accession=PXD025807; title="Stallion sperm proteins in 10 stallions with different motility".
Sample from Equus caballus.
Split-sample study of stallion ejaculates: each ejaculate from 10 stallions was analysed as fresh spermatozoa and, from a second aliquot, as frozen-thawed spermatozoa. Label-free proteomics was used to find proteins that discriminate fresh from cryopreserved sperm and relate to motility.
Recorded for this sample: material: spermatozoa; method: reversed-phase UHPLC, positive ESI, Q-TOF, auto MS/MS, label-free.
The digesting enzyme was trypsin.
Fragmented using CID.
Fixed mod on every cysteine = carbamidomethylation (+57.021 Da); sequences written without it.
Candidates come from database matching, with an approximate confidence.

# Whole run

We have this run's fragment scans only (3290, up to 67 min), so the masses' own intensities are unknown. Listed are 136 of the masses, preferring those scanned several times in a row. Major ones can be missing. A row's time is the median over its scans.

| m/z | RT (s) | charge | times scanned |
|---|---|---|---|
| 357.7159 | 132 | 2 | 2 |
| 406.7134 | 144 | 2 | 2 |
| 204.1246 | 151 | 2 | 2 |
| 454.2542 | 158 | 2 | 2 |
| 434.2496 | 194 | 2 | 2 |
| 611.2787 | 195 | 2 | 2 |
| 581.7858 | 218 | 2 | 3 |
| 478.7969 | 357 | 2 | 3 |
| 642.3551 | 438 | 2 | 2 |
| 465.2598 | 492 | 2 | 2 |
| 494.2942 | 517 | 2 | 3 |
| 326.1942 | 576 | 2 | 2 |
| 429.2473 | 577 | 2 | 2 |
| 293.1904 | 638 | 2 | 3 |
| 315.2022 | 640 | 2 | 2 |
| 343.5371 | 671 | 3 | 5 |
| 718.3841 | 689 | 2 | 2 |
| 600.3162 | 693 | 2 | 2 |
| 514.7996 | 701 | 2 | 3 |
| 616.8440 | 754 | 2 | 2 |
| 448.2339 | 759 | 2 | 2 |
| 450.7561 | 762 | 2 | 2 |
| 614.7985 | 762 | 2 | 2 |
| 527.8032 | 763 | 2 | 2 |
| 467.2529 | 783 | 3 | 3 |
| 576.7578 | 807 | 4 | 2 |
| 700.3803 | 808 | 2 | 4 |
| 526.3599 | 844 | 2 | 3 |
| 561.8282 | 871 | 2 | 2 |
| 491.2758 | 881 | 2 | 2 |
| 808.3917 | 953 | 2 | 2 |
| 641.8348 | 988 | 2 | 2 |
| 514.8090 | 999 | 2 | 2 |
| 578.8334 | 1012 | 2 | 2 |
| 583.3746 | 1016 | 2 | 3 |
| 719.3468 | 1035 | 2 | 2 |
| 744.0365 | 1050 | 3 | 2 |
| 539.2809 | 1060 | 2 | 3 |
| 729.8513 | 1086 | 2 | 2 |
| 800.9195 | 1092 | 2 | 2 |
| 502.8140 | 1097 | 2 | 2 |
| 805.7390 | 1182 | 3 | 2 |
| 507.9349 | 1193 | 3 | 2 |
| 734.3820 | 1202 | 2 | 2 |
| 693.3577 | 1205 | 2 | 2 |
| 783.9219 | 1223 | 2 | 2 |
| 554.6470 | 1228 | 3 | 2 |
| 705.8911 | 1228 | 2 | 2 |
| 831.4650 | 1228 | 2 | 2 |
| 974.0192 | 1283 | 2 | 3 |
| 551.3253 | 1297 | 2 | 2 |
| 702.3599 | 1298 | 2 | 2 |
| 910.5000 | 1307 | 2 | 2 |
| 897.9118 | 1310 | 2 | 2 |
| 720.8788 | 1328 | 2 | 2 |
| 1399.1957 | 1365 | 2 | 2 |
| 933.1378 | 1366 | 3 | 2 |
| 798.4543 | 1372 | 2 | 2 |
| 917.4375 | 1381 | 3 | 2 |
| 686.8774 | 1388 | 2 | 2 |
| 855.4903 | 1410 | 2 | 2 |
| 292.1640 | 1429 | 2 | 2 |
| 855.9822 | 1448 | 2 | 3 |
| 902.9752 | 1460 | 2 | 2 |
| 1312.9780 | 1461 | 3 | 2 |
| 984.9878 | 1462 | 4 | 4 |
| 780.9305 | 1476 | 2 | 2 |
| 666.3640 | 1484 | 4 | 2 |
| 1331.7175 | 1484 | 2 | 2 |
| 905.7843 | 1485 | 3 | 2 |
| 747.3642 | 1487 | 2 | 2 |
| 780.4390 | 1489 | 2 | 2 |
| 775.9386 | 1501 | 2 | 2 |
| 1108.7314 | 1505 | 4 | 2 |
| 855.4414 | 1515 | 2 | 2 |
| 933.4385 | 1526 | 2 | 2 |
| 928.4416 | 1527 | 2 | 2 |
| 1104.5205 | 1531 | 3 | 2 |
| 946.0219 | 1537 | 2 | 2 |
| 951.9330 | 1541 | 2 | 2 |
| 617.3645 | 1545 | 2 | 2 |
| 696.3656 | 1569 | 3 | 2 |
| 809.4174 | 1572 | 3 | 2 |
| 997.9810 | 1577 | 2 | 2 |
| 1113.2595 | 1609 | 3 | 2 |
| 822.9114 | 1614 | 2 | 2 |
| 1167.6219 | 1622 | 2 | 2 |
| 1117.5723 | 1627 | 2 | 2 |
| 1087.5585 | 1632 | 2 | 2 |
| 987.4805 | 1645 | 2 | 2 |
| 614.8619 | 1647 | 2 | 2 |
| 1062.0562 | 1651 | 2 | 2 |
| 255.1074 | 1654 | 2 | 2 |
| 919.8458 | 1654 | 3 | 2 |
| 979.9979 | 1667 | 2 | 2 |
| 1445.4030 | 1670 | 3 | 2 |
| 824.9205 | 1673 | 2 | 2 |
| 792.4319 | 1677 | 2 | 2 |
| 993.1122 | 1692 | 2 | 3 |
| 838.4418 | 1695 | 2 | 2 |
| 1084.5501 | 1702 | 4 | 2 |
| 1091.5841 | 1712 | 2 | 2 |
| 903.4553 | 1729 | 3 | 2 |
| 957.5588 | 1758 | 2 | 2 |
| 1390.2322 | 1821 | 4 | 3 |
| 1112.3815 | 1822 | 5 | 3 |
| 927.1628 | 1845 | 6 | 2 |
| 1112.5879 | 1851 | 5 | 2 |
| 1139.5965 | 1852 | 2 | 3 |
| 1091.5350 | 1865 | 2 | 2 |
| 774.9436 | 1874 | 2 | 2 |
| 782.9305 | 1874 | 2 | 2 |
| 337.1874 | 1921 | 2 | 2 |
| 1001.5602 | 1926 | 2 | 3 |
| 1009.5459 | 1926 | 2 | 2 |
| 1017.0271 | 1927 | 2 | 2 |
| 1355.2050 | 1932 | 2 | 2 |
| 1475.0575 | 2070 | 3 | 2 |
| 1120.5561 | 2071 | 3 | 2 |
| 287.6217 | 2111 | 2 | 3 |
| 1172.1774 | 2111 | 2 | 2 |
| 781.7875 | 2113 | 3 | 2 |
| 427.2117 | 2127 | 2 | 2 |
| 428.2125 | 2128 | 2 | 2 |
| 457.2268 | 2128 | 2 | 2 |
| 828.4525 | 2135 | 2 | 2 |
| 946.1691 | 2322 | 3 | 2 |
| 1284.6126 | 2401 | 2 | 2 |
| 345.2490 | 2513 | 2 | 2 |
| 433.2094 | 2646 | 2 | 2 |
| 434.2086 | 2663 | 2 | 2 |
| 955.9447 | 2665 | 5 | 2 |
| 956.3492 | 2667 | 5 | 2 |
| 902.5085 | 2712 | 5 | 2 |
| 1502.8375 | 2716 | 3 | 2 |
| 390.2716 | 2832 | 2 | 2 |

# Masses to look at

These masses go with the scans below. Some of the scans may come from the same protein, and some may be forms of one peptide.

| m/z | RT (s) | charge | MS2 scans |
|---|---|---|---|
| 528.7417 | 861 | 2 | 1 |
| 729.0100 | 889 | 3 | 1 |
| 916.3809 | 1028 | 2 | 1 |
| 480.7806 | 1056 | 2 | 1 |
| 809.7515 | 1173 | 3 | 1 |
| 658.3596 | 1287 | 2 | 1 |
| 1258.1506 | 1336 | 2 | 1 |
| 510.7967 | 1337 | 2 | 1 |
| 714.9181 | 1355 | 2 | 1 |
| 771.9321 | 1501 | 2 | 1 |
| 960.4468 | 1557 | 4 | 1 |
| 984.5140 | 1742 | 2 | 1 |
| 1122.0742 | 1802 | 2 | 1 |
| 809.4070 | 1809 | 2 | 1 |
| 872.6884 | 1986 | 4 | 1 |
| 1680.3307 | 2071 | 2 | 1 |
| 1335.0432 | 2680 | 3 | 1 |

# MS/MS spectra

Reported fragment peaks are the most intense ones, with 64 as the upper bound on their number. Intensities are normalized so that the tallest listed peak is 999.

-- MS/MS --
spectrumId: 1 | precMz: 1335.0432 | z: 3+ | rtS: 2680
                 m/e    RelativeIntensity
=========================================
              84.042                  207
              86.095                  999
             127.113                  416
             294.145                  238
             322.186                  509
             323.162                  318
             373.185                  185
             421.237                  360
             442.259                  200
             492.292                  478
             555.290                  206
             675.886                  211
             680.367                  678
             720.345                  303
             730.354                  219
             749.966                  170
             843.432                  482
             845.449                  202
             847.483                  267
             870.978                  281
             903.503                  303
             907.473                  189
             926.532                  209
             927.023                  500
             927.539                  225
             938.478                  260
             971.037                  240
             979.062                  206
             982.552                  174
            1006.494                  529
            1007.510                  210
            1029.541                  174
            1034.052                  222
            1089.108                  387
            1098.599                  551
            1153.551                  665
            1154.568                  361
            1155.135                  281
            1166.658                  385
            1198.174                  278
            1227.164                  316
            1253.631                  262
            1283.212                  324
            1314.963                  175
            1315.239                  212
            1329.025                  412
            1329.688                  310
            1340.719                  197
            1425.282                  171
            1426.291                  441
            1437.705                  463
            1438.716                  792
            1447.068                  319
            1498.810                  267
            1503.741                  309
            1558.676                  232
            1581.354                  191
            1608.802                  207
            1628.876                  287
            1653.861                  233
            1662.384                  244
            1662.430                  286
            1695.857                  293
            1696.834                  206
Identified fragments: 86.095 (immonium L/I), 322.186 (y2), 492.292 (y4), 680.367 (y6), 730.354 (b6), 843.432 (y7), 927.023 (b16^2+), 1006.494 (y8), 1098.599 (b19^2+), 1153.551 (y9), 1155.135 (b20^2+), 1166.658 (b10), 1227.164 (b22^2+), 1253.631 (y22^2+), 1329.025 (prec-H2O^3+), 1340.719 (b24^2+), 1437.705 (y12), 1438.716 (y12 M+1), 1628.876 (y29-NH3^2+), 1653.861 (b29-NH3^2+), 1662.384 (b29^2+)
Match: APNYRQPIIISIMLQ(deam)LSQQLSGINAVFYYSTGIFR 0.15; alternatively APNYRQPIIISIMLQLSQQ(deam)LSGINAVFYYSTGIFR 0.10; alternatively APNYRQPIIISIMLQLSQ(deam)QLSGINAVFYYSTGIFR 0.05; alternatively APNYRQPIIISIMLQLSQQLSGIN(deam)AVFYYSTGIFR 0.05

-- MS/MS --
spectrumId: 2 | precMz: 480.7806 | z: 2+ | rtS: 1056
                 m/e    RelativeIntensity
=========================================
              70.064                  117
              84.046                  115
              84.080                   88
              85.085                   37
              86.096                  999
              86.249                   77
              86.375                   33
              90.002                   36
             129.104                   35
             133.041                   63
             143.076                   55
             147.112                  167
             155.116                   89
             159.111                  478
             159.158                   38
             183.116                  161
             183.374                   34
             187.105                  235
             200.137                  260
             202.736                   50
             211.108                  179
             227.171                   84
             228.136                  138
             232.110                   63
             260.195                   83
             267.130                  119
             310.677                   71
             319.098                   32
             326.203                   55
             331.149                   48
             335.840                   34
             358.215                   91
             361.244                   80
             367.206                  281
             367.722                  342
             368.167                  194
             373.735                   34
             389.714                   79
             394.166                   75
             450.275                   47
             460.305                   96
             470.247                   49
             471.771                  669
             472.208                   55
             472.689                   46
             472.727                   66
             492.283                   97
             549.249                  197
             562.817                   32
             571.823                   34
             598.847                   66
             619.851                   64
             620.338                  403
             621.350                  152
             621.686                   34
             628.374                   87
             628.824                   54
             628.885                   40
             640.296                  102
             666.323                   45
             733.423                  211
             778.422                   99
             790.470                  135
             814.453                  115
Identified fragments: 84.046 (immonium Q-NH3), 84.080 (immonium K-NH3), 86.096 (immonium L/I), 133.041 (immonium C(cam)), 147.112 (y1), 200.137 (a2), 211.108 (b2-NH3), 228.136 (b2), 260.195 (y2), 310.677 (y5^2+), 358.215 (y6-H2O^2+), 361.244 (y3), 460.305 (y4), 471.771 (prec-H2O^2+), 620.338 (y5), 733.423 (y6), 814.453 (b7)
Match: QVICVTLK 0.99

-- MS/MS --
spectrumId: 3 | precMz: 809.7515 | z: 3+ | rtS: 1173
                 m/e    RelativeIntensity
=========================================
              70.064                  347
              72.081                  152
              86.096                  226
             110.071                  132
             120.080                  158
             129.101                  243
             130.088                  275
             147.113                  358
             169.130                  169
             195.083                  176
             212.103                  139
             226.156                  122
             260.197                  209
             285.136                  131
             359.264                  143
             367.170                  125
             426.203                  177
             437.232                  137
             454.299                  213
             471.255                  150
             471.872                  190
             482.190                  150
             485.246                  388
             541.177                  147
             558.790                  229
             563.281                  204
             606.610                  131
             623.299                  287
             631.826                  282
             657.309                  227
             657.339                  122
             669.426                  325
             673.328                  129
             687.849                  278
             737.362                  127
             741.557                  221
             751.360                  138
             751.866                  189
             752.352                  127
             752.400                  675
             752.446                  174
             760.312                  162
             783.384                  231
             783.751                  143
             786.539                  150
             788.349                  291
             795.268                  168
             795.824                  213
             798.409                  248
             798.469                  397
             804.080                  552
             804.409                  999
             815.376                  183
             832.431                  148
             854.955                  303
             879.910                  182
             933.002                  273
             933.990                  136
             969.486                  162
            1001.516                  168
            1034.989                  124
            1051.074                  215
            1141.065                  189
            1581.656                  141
Identified fragments: 70.064 (immonium P), 72.081 (immonium V), 86.096 (immonium L/I), 110.071 (immonium H), 120.080 (immonium F), 129.101 (y1-H2O), 130.088 (y1-NH3), 147.113 (y1), 212.103 (internal-GGP), 260.197 (y2), 359.264 (y3), 426.203 (b5), 485.246 (b10^2+), 558.790 (b11^2+), 623.299 (b12^2+), 669.426 (y7), 751.360 (b14^2+), 751.866 (b14^2+ M+1), 752.400 (y21^3+), 798.409 (y14^2+), 798.469 (y8), 804.080 (prec-NH3^3+), 804.409 (prec-NH3^3+ M+1), 815.376 (b15^2+), 832.431 (b9), 854.955 (y15^2+), 879.910 (b16^2+), 933.002 (y17^2+), 969.486 (b10), 1001.516 (y18^2+), 1034.989 (b20^2+), 1051.074 (y19^2+), 1141.065 (b22^2+)
Match: GDGPVHGVIHFEQQQEGGPVVLK 0.99

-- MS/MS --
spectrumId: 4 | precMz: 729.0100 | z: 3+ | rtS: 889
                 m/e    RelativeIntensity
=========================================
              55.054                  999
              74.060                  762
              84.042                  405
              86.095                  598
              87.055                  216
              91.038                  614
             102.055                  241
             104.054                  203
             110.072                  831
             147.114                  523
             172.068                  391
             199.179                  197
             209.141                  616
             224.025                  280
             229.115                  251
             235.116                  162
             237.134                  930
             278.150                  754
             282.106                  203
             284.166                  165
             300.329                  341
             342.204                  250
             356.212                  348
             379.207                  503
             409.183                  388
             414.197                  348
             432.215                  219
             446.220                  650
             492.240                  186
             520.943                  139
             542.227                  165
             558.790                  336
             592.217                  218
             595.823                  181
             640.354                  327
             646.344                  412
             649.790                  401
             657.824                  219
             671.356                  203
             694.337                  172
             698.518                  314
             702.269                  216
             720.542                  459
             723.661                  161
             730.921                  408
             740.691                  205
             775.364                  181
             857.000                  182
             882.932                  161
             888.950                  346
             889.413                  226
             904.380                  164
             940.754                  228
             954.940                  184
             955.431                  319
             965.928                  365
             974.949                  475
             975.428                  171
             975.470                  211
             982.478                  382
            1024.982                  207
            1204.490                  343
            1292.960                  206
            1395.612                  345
Identified fragments: 74.060 (y1^2+), 86.095 (immonium L/I), 87.055 (immonium N), 102.055 (immonium E), 104.054 (immonium M), 110.072 (immonium H), 147.114 (y1), 209.141 (a2), 237.134 (b2), 278.150 (y2), 409.183 (b4), 432.215 (y8^2+), 492.240 (y4), 775.364 (b8-NH3), 965.928 (y19-H2O^2+), 974.949 (y19^2+)
Match: HVGDLGNVTADENGKADVDMK 0.90

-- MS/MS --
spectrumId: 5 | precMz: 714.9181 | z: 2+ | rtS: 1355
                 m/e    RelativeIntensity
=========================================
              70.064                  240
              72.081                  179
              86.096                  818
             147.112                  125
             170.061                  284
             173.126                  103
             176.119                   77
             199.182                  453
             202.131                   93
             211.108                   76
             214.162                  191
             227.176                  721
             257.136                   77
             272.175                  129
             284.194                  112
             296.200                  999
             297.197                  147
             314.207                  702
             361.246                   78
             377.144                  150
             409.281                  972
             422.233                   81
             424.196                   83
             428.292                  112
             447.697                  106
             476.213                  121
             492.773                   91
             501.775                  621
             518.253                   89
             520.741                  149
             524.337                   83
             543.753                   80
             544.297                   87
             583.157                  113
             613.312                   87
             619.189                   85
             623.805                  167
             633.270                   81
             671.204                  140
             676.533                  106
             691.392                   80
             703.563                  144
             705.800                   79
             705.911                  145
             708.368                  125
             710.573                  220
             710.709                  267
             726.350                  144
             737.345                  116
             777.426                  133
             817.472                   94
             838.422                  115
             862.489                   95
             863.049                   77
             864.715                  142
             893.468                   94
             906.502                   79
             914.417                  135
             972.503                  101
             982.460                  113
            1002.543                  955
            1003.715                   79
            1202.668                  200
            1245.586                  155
Identified fragments: 70.064 (immonium P), 86.096 (immonium L/I), 147.112 (y1), 199.182 (a2), 227.176 (b2), 296.200 (b3-H2O), 314.207 (b3), 361.246 (y3), 409.281 (b4-H2O), 492.773 (y9-H2O^2+), 501.775 (y9^2+), 524.337 (b5), 705.911 (prec-H2O^2+), 777.426 (y7), 1002.543 (y9), 1202.668 (y11)
Match: ILSIPQSSLETLK 0.99

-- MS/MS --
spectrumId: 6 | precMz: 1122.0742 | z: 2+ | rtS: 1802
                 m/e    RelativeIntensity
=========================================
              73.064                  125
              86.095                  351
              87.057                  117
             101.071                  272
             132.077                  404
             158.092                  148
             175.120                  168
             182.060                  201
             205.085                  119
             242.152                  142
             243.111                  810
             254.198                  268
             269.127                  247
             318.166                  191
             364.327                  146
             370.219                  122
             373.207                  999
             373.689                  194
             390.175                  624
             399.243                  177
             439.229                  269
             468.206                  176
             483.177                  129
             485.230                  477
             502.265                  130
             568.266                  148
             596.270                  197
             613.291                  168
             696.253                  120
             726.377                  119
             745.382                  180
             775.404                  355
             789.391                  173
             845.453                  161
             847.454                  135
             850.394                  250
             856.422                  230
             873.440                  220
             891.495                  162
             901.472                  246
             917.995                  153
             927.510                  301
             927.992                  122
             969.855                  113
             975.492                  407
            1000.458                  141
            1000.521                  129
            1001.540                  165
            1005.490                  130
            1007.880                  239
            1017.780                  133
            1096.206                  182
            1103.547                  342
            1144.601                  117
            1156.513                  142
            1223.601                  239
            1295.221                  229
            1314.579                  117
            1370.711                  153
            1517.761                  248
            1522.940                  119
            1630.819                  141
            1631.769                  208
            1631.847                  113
Identified fragments: 86.095 (immonium L/I), 101.071 (a2), 242.152 (b3), 373.207 (y3), 485.230 (y4-NH3), 596.270 (b6-NH3), 613.291 (b6), 726.377 (b7), 789.391 (y7), 845.453 (a8), 856.422 (b8-NH3), 873.440 (b8), 975.492 (y9), 1103.547 (b10-H2O), 1223.601 (y11), 1370.711 (y12), 1517.761 (y13), 1630.819 (y14)
Match: AGLQNELFFTFSVSSIEPEK 0.90

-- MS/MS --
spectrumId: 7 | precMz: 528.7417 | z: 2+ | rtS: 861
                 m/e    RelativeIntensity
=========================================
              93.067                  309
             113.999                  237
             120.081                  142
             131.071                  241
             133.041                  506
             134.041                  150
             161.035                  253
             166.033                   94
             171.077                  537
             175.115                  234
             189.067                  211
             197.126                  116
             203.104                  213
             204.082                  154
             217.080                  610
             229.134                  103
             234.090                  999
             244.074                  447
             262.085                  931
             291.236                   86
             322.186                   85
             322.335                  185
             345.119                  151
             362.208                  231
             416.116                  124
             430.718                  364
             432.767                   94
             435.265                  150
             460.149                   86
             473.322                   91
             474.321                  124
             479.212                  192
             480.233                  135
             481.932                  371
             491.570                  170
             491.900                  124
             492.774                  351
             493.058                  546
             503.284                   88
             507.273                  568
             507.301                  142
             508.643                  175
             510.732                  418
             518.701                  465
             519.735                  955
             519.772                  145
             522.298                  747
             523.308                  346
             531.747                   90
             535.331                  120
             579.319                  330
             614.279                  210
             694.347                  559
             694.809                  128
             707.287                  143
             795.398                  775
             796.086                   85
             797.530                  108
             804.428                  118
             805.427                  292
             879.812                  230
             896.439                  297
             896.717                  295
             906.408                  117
Identified fragments: 120.081 (immonium F), 133.041 (a1), 175.115 (y1), 234.090 (a2), 244.074 (b2-H2O), 262.085 (b2), 322.186 (y2), 345.119 (b3-H2O), 435.265 (y3), 460.149 (b4-H2O), 519.735 (prec-H2O^2+), 522.298 (y4), 579.319 (y5), 694.347 (y6), 795.398 (y7), 896.439 (y8)
Match: CTTDGSLFR 0.99

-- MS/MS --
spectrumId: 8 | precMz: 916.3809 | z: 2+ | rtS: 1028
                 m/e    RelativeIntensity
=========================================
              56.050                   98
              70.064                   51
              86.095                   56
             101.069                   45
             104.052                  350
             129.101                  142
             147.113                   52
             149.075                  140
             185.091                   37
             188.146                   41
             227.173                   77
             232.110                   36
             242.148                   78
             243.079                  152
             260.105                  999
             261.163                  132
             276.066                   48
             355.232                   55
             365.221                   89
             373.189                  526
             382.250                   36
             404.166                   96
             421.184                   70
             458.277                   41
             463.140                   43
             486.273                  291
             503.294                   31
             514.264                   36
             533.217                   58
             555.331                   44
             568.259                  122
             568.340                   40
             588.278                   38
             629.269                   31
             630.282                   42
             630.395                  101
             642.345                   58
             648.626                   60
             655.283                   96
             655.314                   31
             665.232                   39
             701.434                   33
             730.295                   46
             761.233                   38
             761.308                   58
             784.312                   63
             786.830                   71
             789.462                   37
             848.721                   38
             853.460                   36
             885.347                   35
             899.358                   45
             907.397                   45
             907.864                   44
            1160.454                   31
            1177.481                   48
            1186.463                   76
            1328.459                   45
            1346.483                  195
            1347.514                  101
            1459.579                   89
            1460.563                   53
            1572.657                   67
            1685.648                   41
Identified fragments: 86.095 (immonium L/I), 101.069 (immonium Q), 104.052 (immonium M), 129.101 (y1-H2O), 147.113 (y1), 227.173 (internal-II), 232.110 (a2), 242.148 (internal-QI), 243.079 (b2-NH3), 260.105 (b2), 355.232 (internal-QII), 373.189 (b3), 421.184 (y3), 458.277 (a4), 486.273 (b4), 568.259 (y4), 629.269 (b5-NH3), 655.283 (y5), 665.232 (y10-NH3^2+), 730.295 (y11^2+), 786.830 (y12^2+), 907.864 (prec-NH3^2+), 1160.454 (b9-NH3), 1177.481 (b9), 1186.463 (y9), 1328.459 (y10-H2O), 1346.483 (y10), 1459.579 (y11), 1572.657 (y12), 1685.648 (b13)
Match: MQIICCQNESFCNK 0.99

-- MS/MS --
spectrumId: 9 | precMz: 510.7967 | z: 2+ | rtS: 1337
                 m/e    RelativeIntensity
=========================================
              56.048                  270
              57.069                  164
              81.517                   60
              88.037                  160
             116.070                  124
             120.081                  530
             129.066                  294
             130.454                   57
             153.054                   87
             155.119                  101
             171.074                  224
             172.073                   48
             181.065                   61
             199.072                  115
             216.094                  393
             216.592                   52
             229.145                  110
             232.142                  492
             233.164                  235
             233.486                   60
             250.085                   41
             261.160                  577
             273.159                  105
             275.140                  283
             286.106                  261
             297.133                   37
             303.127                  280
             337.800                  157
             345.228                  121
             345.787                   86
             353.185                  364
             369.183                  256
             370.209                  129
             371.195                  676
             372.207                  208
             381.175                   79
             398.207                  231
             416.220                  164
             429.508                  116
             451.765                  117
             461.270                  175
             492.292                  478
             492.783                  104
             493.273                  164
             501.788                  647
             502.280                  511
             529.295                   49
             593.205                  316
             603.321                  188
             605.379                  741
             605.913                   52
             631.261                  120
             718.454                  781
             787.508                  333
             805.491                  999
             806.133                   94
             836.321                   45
Identified fragments: 120.081 (immonium F), 199.072 (b2-NH3), 216.094 (b2), 232.142 (y2), 233.164 (internal-LF-CO), 261.160 (internal-LF), 275.140 (a3), 286.106 (b3-NH3), 303.127 (b3), 345.228 (y3), 398.207 (b4-H2O), 416.220 (b4), 451.765 (y8-NH3^2+), 492.292 (y4), 501.788 (prec-H2O^2+), 502.280 (prec-NH3^2+), 529.295 (b5), 605.379 (y5), 718.454 (y6), 805.491 (y7)
Match: TNSILFLGR 0.95

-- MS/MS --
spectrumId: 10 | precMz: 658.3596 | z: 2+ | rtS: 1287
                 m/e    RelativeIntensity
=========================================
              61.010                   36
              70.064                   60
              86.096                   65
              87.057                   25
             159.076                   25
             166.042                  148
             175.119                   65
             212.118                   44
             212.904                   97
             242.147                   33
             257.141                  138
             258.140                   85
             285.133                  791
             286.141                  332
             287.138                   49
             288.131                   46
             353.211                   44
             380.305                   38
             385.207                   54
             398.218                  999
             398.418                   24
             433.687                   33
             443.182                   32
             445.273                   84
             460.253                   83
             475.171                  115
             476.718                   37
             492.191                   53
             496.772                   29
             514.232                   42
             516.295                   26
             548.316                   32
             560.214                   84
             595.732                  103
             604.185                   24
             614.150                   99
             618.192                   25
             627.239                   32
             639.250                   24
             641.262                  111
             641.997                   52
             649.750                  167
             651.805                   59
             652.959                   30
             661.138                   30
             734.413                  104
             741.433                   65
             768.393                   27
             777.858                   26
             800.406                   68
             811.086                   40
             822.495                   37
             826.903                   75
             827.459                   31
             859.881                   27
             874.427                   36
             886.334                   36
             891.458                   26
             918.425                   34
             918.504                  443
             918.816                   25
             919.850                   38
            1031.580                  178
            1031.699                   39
Identified fragments: 70.064 (immonium P), 86.096 (immonium L/I), 175.119 (y1), 257.141 (a2), 285.133 (b2), 385.207 (internal-IPSS), 398.218 (b3), 516.295 (y9^2+), 548.316 (y4), 734.413 (y6), 768.393 (b7), 918.504 (y8), 1031.580 (y9)
Match: FHIPSSVPYIR 0.95

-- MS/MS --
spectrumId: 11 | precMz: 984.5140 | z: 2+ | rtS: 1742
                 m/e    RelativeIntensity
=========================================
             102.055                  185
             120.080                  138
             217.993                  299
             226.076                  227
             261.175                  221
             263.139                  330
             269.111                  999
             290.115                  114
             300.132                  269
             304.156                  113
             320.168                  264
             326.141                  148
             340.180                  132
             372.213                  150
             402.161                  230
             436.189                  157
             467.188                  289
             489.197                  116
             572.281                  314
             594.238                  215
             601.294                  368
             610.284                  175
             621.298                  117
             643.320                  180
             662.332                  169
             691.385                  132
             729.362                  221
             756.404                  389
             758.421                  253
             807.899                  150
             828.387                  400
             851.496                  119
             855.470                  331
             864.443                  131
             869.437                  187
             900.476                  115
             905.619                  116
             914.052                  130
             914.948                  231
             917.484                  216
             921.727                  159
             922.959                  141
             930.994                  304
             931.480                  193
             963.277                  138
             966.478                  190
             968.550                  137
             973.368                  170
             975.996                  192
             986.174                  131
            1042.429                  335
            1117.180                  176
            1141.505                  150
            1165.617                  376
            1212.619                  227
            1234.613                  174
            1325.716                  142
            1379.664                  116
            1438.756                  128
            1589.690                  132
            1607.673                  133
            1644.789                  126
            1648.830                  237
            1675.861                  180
Identified fragments: 102.055 (immonium E), 120.080 (immonium F), 304.156 (y2), 467.188 (b4), 572.281 (y5), 643.320 (y6), 756.404 (y7), 855.470 (y8), 968.550 (y9), 975.996 (prec-NH3^2+), 1212.619 (b11), 1325.716 (b12)
Match: FMTSGLSYILVIAPGNER 0.90

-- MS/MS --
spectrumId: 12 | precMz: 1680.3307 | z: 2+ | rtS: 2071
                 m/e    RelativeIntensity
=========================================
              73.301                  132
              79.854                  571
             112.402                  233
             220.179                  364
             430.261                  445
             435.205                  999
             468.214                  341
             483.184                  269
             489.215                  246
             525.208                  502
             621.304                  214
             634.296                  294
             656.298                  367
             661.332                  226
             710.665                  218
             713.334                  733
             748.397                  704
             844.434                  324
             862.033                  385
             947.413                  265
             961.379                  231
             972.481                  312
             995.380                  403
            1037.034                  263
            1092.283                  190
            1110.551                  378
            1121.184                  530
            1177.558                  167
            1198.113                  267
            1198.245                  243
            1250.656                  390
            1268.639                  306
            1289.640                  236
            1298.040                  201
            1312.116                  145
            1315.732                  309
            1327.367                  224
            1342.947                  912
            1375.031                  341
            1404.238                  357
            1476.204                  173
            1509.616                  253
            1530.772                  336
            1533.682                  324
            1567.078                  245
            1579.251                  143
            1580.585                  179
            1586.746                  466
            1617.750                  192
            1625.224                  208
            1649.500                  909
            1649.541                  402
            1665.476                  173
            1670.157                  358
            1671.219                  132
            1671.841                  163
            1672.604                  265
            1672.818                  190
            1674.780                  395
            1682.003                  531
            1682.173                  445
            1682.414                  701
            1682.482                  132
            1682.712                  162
Identified fragments: 435.205 (y3), 656.298 (b6-H2O), 713.334 (b7-H2O), 748.397 (y6), 844.434 (b8), 972.481 (b9), 1110.551 (y10), 1268.639 (y12), 1289.640 (b12), 1530.772 (y29^2+), 1579.251 (y30-H2O^2+), 1586.746 (y16), 1671.841 (prec-NH3^2+)
Match: LADLCTGLQGFLIFHSFGGGTGSGFASLLMER 0.90

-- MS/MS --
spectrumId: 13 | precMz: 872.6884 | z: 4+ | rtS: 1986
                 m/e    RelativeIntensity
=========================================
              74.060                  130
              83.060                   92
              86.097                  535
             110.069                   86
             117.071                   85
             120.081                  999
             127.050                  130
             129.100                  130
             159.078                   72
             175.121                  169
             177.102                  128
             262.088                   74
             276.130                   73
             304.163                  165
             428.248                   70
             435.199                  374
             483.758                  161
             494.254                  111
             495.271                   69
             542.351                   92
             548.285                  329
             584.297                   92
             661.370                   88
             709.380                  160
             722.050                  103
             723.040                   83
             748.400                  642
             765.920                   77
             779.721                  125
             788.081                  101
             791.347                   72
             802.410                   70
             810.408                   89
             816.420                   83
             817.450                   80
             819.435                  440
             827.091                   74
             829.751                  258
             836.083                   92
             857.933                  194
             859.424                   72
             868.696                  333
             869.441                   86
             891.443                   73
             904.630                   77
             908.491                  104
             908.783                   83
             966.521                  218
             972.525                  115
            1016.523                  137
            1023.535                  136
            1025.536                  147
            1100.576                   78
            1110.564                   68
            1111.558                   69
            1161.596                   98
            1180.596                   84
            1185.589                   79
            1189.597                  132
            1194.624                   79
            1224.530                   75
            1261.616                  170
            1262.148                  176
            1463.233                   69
Against scan 12, this peptide measures about 128.08 Da heavier. Shared peaks include scan 12's y3, y6 and y10. Shifted by that mass: scan 12's b8 to 972.525 (b9 here), b9 to 1100.576 (b10 here).
Identified fragments: 74.060 (immonium T), 86.097 (immonium L/I), 110.069 (immonium H), 120.081 (immonium F), 175.121 (y1), 262.088 (internal-CT), 304.163 (y2), 428.248 (b4), 435.199 (y3), 483.758 (y8^2+), 548.285 (y4), 584.297 (y11^2+), 661.370 (y5), 709.380 (b13^2+), 748.400 (y6), 765.920 (b14^2+), 802.410 (b7), 819.435 (y7), 859.424 (b8), 966.521 (y8), 972.525 (b9), 1016.523 (b18-NH3^2+), 1023.535 (y9), 1100.576 (b10), 1110.564 (y10), 1111.558 (y10 M+1), 1180.596 (b23-H2O^2+), 1185.589 (y23-H2O^2+), 1189.597 (b23^2+), 1261.616 (b25^2+)
Match: KLADLCTGLQGFLIFHSFGGGTGSGFASLLMER 0.99

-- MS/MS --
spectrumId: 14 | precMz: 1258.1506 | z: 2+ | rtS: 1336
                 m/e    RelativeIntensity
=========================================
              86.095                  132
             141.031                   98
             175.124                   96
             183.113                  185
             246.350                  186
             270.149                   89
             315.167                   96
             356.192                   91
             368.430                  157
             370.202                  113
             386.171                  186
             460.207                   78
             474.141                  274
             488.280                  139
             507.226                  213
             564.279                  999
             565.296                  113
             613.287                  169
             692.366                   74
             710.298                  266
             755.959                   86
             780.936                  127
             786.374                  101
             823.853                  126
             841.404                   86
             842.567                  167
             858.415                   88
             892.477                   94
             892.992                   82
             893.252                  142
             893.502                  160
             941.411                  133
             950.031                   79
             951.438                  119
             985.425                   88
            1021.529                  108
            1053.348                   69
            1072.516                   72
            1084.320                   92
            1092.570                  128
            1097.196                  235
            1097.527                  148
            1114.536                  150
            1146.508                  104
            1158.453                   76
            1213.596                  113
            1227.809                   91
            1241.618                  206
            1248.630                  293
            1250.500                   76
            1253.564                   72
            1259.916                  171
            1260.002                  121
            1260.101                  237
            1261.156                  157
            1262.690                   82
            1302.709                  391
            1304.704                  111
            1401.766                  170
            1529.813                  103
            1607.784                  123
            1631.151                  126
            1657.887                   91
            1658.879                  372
Identified fragments: 86.095 (immonium L/I), 183.113 (b2-H2O), 315.167 (internal-INS), 356.192 (internal-VQQ), 564.279 (y4), 613.287 (b6-NH3), 692.366 (y5), 841.404 (b8-NH3), 858.415 (b8), 892.477 (y7), 1021.529 (y8), 1092.570 (y9), 1097.527 (b10-NH3), 1114.536 (b10), 1213.596 (b11), 1302.709 (y11), 1401.766 (y12), 1529.813 (y13), 1657.887 (y14)
Match: ISDINSEVQQVPLAESLKPEYR 0.90

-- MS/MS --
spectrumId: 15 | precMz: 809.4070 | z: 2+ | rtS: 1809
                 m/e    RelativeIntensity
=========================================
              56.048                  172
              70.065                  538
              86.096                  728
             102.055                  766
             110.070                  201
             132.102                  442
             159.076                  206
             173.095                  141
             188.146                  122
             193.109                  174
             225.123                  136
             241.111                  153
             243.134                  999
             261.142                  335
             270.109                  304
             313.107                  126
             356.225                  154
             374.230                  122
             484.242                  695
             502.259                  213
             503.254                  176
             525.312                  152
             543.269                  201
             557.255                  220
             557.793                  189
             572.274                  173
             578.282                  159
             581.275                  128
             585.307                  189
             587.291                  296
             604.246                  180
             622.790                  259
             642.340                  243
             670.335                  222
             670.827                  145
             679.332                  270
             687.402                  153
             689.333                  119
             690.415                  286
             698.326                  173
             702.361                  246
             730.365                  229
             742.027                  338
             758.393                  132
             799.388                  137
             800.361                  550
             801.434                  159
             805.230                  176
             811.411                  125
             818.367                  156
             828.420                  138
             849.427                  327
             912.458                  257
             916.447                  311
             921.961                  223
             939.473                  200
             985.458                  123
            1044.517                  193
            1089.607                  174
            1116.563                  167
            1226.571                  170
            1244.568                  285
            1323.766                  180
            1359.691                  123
Identified fragments: no ion series assigned
Match: no reliable match

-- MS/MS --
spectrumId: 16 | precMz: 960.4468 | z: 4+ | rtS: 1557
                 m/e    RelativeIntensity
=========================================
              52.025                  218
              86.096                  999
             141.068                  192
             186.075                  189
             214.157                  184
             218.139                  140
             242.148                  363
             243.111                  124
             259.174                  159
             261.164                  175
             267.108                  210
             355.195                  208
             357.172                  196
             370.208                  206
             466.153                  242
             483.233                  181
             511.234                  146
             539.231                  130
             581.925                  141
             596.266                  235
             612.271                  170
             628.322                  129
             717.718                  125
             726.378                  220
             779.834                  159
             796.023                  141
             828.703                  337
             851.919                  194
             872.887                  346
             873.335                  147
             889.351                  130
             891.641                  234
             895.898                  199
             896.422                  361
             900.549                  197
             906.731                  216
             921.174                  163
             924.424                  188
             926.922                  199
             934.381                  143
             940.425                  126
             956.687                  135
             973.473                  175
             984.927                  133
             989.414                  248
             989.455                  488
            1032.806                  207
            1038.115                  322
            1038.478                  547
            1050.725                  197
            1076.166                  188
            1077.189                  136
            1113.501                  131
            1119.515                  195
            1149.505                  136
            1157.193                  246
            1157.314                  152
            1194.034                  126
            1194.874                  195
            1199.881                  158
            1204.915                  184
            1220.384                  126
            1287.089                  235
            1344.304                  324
Identified fragments: 86.096 (immonium L/I), 214.157 (a3), 242.148 (b3), 355.195 (internal-PEK), 370.208 (b4), 483.233 (internal-PKPC), 596.266 (b6-NH3), 726.378 (b7), 828.703 (y22^3+), 889.351 (y7), 906.731 (y24^3+), 940.425 (y25^3+), 984.927 (y17^2+), 989.455 (y26^3+), 1038.478 (y27^3+), 1076.166 (y28^3+), 1149.505 (y20^2+), 1157.193 (y30^3+), 1199.881 (y31^3+)
Match: AGLQNELFFTFSVSSIEPEKGPKPCADHNCESSR 0.90

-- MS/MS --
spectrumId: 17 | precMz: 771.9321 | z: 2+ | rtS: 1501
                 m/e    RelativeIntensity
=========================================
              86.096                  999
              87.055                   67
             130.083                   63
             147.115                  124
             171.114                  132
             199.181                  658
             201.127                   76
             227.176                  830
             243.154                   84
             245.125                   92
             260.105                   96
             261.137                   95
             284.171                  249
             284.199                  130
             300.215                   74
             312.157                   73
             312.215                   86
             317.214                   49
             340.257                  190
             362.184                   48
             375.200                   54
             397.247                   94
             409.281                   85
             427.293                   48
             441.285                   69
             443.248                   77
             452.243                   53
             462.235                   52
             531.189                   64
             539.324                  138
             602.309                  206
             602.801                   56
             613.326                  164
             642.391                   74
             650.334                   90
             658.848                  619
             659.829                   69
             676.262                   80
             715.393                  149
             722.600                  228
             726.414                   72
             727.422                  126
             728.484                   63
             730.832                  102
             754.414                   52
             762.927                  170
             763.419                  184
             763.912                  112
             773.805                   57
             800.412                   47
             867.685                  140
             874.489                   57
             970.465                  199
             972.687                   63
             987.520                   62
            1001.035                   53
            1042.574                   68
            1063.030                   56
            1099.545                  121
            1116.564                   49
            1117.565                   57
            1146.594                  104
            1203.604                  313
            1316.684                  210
Identified fragments: 86.096 (immonium L/I), 87.055 (immonium N), 147.115 (y1), 199.181 (a2), 227.176 (b2), 284.171 (y2), 340.257 (b3), 375.200 (internal-NFL), 409.281 (b4-H2O), 427.293 (b4), 443.248 (internal-ILSE), 462.235 (internal-NFLS), 602.309 (y10^2+), 613.326 (y5), 650.334 (y11-NH3^2+), 658.848 (y11^2+), 715.393 (y12^2+), 726.414 (y6), 762.927 (prec-H2O^2+), 763.419 (prec-NH3^2+), 800.412 (b7-NH3), 987.520 (y8), 1099.545 (y9-NH3), 1116.564 (y9), 1117.565 (y9 M+1), 1146.594 (b10), 1203.604 (y10), 1316.684 (y11)
Match: LILSENFLSELHK 0.99

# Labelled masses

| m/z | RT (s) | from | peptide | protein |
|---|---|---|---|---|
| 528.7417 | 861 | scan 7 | CTTDGSLFR | Seminal plasma protein HSP-1 (P81121) |
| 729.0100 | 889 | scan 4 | HVGDLGNVTADENGKADVDMK | SOD1 |
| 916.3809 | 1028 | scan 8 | MQIICCQNESFCNK | ACRV1 |
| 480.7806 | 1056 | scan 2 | QVICVTLK | PACRG |
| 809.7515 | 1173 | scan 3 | GDGPVHGVIHFEQQQEGGPVVLK | SOD1 |
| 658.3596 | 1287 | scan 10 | FHIPSSVPYIR | ACE |
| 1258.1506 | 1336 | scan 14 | ISDINSEVQQVPLAESLKPEYR | SPESP1 |
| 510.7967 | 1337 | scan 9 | TNSILFLGR | Serpin domain-containing protein (A0A9L0RBA5) |
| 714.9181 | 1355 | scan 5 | ILSIPQSSLETLK | ACSBG2 |
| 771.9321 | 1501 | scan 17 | LILSENFLSELHK | LRRC37A/B like protein 1 C-terminal domain-containing protein (A0A9L0T5T2) |
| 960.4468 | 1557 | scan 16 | AGLQNELFFTFSVSSIEPEKGPKPCADHNCESSR | ZPBP |
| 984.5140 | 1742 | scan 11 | FMTSGLSYILVIAPGNER | NME8 |
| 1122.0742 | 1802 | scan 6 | AGLQNELFFTFSVSSIEPEK | ZPBP |
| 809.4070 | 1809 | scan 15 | unassigned | - |
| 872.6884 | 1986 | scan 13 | KLADLCTGLQGFLIFHSFGGGTGSGFASLLMER | Tubulin alpha chain (A0A3Q2HH45) |
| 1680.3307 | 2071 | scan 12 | LADLCTGLQGFLIFHSFGGGTGSGFASLLMER | Tubulin alpha chain (A0A3Q2HH45) |
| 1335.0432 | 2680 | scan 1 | APNYRQPIIISIMLQ(deam)LSQQLSGINAVFYYSTGIFR (only a guess) | SLC2A3, if the peptide is right |

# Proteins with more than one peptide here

- Scans 3 and 4: 2 peptides of Superoxide dismutase [Cu-Zn] (SOD1, P00443). These scans cover residues 11-33 and 81-101 of its 154 residues.
- Scans 6 and 16: 2 peptides of Zona pellucida binding protein (ZPBP, A0A3Q2GWC0). These scans cover residues 356-389 of its 497 residues.
- Scans 12 and 13: 2 peptides of Tubulin alpha chain (LOC100072403, A0A3Q2HH45). These scans cover residues 209-241 of its 535 residues.